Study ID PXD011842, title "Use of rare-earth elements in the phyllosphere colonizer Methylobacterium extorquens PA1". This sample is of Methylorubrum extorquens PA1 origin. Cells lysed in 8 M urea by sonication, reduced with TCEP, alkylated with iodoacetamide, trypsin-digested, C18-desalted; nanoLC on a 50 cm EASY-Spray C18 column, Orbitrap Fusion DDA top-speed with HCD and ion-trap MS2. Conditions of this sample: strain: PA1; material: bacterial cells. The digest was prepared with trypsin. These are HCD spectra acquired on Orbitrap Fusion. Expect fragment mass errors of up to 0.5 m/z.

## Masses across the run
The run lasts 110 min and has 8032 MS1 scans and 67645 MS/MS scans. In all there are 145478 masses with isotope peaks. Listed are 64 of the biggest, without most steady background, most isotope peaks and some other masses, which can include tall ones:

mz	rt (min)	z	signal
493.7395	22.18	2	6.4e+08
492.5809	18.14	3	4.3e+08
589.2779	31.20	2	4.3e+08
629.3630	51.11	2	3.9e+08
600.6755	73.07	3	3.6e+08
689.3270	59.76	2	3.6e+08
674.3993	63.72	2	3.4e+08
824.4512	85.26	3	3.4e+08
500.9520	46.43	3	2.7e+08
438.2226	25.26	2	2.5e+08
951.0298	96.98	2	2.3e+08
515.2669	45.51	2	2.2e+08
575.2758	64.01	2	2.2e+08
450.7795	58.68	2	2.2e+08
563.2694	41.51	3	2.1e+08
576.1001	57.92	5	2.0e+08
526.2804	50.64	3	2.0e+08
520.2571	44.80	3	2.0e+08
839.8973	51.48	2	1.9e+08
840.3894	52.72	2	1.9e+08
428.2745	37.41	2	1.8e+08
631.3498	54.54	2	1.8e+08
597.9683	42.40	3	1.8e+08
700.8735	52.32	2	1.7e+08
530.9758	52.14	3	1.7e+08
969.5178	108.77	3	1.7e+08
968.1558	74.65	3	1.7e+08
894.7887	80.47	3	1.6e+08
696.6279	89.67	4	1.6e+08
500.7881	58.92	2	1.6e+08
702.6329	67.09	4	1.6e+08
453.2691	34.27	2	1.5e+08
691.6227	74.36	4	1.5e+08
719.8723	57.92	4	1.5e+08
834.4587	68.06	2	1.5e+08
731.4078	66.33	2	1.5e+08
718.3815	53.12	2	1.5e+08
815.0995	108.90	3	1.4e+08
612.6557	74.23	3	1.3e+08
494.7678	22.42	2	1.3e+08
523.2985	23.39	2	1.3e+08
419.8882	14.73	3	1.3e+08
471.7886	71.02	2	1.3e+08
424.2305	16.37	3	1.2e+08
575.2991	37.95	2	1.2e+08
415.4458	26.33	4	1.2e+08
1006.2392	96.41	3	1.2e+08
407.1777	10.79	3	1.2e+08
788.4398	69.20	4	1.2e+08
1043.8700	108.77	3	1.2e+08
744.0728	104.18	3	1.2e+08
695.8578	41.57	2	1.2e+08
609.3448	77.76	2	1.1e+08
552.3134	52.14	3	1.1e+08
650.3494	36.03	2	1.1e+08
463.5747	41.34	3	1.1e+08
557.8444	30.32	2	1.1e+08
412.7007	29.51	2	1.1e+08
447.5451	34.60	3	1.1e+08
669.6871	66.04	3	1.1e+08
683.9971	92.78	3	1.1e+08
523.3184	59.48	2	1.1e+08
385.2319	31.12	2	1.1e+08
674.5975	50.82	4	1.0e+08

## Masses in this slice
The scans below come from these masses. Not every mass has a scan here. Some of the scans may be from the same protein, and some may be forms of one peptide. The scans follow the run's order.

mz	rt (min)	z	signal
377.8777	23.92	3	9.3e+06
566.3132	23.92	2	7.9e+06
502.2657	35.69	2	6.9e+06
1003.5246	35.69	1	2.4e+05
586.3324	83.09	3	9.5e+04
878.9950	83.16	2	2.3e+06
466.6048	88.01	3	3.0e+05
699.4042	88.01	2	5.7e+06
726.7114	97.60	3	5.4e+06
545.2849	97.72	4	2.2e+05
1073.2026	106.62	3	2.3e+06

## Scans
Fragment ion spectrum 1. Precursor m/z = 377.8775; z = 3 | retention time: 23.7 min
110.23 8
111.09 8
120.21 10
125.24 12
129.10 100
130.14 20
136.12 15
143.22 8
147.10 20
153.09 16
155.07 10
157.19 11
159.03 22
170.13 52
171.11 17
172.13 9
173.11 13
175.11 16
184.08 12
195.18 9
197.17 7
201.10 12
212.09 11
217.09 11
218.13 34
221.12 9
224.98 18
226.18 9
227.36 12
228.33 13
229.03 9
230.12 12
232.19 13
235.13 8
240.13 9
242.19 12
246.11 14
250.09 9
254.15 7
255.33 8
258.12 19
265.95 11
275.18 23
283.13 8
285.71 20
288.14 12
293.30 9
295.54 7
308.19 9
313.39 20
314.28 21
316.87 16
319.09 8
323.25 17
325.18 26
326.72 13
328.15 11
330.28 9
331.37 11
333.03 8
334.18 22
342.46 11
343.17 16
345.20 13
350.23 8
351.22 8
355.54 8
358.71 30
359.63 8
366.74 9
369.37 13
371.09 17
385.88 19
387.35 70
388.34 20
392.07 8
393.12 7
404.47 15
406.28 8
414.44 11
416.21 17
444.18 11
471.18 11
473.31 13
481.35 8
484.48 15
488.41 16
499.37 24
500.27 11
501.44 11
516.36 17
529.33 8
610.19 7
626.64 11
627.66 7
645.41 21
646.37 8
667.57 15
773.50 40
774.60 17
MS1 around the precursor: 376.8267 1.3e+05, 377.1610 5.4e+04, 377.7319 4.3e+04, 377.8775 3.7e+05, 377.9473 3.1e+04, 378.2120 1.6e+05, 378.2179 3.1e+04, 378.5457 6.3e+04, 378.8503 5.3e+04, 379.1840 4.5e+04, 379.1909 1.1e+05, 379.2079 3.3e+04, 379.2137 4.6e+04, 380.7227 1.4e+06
Possible sequences:
1. NMIGAEQLKK: secure
Fragment ions: 129.10 y1-H2O; 387.35 y7²⁺; 773.50 y7; 218.13 a2; 358.71 y6²⁺; 499.37 y4-NH3; 275.18 y2; 645.41 y5; 388.34 y3; 147.10 y1; 323.25 y5²⁺; 774.60 y7 iso1; 416.21 b4; 516.36 y4; 246.11 b2; 229.03 b2-NH3; 646.37 y5 iso1; 235.13 b5-H2O²⁺

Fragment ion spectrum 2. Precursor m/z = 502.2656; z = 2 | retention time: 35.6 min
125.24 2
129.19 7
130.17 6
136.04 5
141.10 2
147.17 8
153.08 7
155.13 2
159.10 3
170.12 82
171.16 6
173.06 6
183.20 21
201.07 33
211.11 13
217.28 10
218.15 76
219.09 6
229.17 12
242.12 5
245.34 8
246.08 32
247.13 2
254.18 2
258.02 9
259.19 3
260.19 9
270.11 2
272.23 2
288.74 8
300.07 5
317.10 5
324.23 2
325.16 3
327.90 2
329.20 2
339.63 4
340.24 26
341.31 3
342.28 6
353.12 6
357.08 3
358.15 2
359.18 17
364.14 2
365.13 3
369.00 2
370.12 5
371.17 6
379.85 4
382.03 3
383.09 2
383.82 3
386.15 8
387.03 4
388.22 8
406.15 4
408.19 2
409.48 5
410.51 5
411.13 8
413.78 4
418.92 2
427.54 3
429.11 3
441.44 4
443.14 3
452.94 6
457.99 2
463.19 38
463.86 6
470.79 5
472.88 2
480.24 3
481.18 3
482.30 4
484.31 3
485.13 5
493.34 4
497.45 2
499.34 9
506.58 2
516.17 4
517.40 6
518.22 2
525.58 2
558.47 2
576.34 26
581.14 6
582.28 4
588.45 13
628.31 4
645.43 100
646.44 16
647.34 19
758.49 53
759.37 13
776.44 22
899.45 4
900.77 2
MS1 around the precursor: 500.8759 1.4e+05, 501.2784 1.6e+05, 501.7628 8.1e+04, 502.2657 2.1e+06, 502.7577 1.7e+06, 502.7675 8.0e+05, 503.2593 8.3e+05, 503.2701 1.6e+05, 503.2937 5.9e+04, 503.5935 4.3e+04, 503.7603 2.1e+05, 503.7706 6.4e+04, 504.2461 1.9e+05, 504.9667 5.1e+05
Compared with scan 1, the neutral mass is about 128.09 Da lighter. The peaks in common include scan 1's b2 and y1. Moved by the same mass: that scan's y3 to 260.19 (y2 here), y4 to 388.22 (y3 here), y5 to 517.40 (y4 here), y7 to 645.43 (y6 here).
Possible sequences:
1. NMIGAEQLK: secure
Fragment ions: 645.43 y6; 218.15 a2; 758.49 y7; 246.08 b2; 359.18 b3; 646.44 y6 iso1; 759.37 y7 iso1; 588.45 y5; 229.17 b2-NH3; 499.34 y4-H2O; 260.19 y2; 388.22 y3; 147.17 y1; 517.40 y4; 628.31 y6-NH3; 518.22 y4 iso1

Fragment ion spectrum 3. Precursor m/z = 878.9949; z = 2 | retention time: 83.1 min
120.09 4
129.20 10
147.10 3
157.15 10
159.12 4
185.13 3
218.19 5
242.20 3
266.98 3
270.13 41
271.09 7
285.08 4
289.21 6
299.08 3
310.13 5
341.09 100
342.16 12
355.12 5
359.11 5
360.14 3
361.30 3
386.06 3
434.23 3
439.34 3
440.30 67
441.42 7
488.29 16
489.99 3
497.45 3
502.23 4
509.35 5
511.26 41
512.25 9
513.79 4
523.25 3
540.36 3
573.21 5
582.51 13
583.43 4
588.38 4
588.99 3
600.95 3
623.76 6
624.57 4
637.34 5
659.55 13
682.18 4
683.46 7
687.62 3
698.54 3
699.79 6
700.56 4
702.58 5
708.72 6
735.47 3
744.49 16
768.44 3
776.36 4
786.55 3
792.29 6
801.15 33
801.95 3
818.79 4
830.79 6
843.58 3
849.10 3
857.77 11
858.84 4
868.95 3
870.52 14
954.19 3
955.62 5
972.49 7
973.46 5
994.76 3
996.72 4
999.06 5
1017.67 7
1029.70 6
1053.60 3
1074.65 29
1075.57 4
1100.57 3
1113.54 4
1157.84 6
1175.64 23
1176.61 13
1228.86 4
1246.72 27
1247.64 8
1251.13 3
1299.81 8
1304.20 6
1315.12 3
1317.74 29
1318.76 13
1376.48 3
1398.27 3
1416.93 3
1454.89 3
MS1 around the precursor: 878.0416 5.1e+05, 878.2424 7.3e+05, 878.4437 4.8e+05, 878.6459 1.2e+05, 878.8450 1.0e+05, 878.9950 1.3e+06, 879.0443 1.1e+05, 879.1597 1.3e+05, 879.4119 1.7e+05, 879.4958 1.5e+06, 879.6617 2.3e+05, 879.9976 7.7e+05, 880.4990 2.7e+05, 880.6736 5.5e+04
Possible sequences:
1. [Carbamyl]-LIAVAATGTDVVDKAAAK: probable
Fragment ions: 341.09 b3; 440.30 b4; 511.26 b5; 270.13 b2; 801.15 y17²⁺; 1317.74 y14; 1074.65 y11; 1246.72 y13; 1175.64 y12; 744.49 y16²⁺; 488.29 y5; 1318.76 y14 iso1; 582.51 b6; 1176.61 y12 iso1; 659.55 y14²⁺; 129.20 a1 or y1-H2O; 157.15 b1; 512.25 b5 iso1; 1247.64 y13 iso1; 1299.81 y14-H2O; 441.42 b4 iso1; 1017.67 y10; 683.46 b7; 289.21 y3; 218.19 y2; 702.58 y7; 583.43 b6 iso1; 1075.57 y11 iso1; 1416.93 y15; 242.20 a2; 147.10 y1

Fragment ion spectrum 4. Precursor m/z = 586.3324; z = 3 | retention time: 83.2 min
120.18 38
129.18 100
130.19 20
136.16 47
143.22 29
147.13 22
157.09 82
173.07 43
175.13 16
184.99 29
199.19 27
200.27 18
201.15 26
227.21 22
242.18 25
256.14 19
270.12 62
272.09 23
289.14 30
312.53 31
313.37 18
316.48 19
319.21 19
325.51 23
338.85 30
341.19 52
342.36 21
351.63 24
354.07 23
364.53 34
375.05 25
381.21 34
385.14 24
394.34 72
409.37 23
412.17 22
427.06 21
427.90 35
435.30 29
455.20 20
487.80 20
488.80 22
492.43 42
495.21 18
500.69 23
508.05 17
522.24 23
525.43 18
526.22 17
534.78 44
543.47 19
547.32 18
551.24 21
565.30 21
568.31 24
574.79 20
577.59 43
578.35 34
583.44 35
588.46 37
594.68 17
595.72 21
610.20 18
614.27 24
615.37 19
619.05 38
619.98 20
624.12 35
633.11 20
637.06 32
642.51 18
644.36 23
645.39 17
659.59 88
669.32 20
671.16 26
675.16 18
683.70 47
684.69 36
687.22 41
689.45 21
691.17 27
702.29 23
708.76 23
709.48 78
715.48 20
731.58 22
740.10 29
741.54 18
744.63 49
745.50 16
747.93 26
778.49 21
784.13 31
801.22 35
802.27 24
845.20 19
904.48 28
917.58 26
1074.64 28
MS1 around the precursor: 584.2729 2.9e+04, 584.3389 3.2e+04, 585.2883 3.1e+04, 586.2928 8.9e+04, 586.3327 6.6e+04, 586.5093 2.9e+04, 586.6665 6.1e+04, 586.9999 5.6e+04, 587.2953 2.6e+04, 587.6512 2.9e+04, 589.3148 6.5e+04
The same neutral mass as scan 3, at another charge and at about the same time. Shared peaks include scan 3's b3, y1, y3, y7, y11, y14²⁺, y16²⁺ and y17²⁺.
Possible sequences:
1. [Carbamyl]-LIAVAATGTDVVDKAAAK: probable
Fragment ions: 129.18 a1 or y1-H2O; 659.59 y14²⁺; 157.09 b1; 270.12 b2; 341.19 b3; 744.63 y16²⁺; 588.46 y12²⁺; 624.12 y13²⁺; 801.22 y17²⁺; 289.14 y3; 1074.64 y11; 242.18 a2; 272.09 y3-NH3; 702.29 y7; 147.13 y1

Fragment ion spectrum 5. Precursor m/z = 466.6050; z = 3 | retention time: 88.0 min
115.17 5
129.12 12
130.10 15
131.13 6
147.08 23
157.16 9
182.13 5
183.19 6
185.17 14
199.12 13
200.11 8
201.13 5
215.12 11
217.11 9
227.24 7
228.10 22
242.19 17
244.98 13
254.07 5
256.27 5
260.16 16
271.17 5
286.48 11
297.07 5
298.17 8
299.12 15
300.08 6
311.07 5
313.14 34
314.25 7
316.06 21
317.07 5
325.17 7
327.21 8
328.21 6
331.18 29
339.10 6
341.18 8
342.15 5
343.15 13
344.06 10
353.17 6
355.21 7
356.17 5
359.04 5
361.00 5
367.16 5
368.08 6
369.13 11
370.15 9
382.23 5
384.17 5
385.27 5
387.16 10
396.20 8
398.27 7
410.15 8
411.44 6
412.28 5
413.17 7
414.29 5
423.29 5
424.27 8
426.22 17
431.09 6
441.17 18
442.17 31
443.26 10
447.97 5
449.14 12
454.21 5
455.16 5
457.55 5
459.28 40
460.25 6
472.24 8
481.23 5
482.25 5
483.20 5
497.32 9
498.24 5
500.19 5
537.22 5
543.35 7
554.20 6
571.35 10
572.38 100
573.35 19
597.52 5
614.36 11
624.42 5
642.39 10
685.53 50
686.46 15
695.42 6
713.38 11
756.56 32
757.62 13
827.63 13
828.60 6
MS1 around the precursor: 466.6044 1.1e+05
Possible sequences:
1. GGLVDEAALLQALK: secure
Fragment ions: 572.38 y5; 685.53 y6; 459.28 y4; 313.14 y3-H2O or b7-H2O²⁺; 756.56 y7; 442.17 b5; 331.18 y3; 147.08 y1; 228.10 b3; 573.35 y5 iso1; 242.19 y2-H2O; 260.16 y2; 686.46 y6 iso1; 130.10 y1-NH3; 757.62 y7 iso1; 827.63 y8; 129.12 y1-H2O; 713.38 b8; 642.39 y12²⁺ or b7; 443.26 b5 iso1; 571.35 b6; 327.21 b4; 828.60 y8 iso1; 460.25 y4 iso1

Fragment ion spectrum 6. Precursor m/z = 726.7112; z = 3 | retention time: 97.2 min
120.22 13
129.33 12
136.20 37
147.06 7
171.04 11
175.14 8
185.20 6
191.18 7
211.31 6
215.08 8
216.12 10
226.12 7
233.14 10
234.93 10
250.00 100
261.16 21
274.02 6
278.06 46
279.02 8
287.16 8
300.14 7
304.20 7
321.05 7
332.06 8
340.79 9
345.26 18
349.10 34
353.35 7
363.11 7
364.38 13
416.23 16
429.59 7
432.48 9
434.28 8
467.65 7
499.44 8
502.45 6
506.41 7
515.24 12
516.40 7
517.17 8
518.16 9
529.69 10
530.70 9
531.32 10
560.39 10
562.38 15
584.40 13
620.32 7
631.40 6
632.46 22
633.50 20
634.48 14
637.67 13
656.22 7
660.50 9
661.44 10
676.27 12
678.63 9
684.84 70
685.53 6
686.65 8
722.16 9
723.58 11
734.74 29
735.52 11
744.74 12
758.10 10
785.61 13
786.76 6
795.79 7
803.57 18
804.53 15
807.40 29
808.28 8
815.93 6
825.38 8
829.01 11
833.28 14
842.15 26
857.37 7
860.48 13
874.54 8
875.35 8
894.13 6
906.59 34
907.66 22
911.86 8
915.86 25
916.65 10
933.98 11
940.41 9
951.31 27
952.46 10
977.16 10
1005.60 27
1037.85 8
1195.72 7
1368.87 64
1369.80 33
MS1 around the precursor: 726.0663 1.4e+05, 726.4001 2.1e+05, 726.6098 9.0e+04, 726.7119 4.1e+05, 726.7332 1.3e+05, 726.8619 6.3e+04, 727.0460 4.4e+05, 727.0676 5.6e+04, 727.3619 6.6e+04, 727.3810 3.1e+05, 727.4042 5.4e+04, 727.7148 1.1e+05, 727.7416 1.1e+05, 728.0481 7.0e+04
Possible sequences:
1. NYAFNTVPEHVVGLMFALR: secure
Fragment ions: 250.00 a2; 684.84 y12²⁺; 1368.87 y12; 278.06 b2; 136.20 Y immonium; 906.59 y8; 349.10 b3; 1369.80 y12 iso1; 734.74 y13²⁺; 807.40 y7; 951.31 y17²⁺; 1005.60 y9; 842.15 y15²⁺; 915.86 y16²⁺; 907.66 y8 iso1; 261.16 b2-NH3; 120.22 F immonium; 808.28 y7 iso1; 175.14 y1; 332.06 b3-NH3; 686.65 b12²⁺; 321.05 a3; 620.32 y5-NH3; 506.41 y4

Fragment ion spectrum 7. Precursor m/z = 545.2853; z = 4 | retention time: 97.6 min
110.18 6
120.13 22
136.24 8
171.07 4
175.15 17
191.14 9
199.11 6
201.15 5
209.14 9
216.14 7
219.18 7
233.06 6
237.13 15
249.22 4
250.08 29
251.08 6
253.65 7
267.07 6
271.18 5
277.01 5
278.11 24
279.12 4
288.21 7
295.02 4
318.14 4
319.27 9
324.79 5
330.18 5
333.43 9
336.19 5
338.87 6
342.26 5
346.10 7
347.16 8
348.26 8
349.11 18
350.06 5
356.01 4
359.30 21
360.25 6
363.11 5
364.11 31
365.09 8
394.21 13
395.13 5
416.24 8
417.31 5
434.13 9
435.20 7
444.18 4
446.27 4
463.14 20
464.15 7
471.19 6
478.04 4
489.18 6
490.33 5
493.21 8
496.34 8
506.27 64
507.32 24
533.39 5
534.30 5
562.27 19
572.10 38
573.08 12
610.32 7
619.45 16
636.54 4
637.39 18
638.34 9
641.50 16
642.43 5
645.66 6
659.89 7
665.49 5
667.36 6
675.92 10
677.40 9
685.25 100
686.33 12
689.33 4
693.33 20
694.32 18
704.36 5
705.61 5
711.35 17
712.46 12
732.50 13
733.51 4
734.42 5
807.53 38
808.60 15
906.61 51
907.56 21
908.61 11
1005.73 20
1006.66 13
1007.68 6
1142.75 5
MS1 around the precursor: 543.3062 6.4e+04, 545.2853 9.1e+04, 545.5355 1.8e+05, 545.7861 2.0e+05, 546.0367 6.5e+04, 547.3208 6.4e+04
The same neutral mass as scan 6, in a different charge state and at about the same time. Recurring here: that scan's b3, y1, y4, y7, y8, y9, y12²⁺ and y13²⁺.
Possible sequences:
1. NYAFNTVPEHVVGLMFALR: secure
Fragment ions: 685.25 y12²⁺; 506.27 y4; 906.61 y8; 572.10 y10²⁺; 807.53 y7; 250.08 a2; 278.11 b2; 507.32 y4 iso1; 120.13 F immonium; 359.30 y3; 693.33 b6-H2O; 1005.73 y9; 349.11 b3; 637.39 y5; 175.15 y1; 711.35 b6; 619.45 y5-H2O; 808.60 y7 iso1; 1006.66 y9 iso1; 732.50 y6-H2O; 675.92 y12-H2O²⁺; 319.27 y5²⁺; 677.40 b12-H2O²⁺; 638.34 y5 iso1; 136.24 Y immonium; 496.34 b4; 288.21 y2; 253.65 y4²⁺; 610.32 b5; 110.18 H immonium; 360.25 y3 iso1; 271.18 y2-NH3; 1142.75 y10; 734.42 y13²⁺; 342.26 y3-NH3; 350.06 b3 iso1; 636.54 y11²⁺

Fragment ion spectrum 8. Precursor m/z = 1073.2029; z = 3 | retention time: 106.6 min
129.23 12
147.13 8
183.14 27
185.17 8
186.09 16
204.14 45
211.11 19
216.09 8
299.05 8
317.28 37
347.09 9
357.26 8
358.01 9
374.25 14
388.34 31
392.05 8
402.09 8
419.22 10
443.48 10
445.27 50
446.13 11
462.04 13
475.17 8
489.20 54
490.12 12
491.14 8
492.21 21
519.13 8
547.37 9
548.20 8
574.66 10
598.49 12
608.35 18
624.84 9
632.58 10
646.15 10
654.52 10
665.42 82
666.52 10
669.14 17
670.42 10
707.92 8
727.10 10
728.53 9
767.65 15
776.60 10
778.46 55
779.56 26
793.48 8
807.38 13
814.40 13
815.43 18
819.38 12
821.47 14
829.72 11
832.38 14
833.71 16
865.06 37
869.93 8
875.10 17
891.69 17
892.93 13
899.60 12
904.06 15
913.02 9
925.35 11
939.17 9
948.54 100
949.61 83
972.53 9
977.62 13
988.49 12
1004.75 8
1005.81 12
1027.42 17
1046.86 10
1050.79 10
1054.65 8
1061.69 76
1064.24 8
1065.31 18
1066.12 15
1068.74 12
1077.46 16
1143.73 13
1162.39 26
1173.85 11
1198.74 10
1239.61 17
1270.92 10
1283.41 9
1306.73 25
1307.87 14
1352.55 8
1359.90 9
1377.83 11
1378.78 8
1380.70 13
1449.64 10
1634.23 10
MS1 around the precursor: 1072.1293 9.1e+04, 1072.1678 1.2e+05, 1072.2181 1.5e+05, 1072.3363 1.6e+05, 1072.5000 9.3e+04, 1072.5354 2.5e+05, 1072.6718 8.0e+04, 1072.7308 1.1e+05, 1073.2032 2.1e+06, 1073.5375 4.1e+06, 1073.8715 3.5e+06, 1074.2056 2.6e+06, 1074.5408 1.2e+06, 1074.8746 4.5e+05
Possible sequences:
1. SKQFC[Carbamidomethyl]YFDYPIYDIAGSTLGIIGYGALGK: secure
Fragment ions: 948.54 y10; 665.42 y7; 1061.69 y11; 778.46 y8; 445.27 y5; 204.14 y2; 317.28 y3; 388.34 y4; 779.56 y8 iso1; 1306.73 y14; 608.35 y6; 891.69 y9; 1239.61 b9; 186.09 y2-H2O; 1307.87 y14 iso1; 814.40 b6; 1377.83 y15; 446.13 y5 iso1; 666.52 y7 iso1; 1449.64 b11; 147.13 y1; 1378.78 y15 iso1; 216.09 b2

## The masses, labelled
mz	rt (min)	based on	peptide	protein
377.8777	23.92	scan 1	NMIGAEQLKK	hprA
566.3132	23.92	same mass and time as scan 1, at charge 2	NMIGAEQLKK	hprA
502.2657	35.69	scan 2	NMIGAEQLK	hprA
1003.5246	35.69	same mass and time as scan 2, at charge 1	NMIGAEQLK	hprA
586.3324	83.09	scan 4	[Carbamyl]-LIAVAATGTDVVDKAAAK	hprA
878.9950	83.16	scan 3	[Carbamyl]-LIAVAATGTDVVDKAAAK	hprA
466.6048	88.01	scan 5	GGLVDEAALLQALK	hprA
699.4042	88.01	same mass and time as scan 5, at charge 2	GGLVDEAALLQALK	hprA
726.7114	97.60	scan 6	NYAFNTVPEHVVGLMFALR	hprA
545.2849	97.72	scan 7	NYAFNTVPEHVVGLMFALR	hprA
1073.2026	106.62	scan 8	SKQFC[Carbamidomethyl]YFDYPIYDIAGSTLGIIGYGALGK	hprA

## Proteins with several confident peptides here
- Scans 1, 2, 3, 4, 5, 6, 7 and 8: 6 peptides of Glycerate dehydrogenase (hprA, A0A1S1P8W2, Methylorubrum extorquens). These scans cover residues 68-85, 96-114, 132-160, 209-218 and 231-244 of its 314 residues.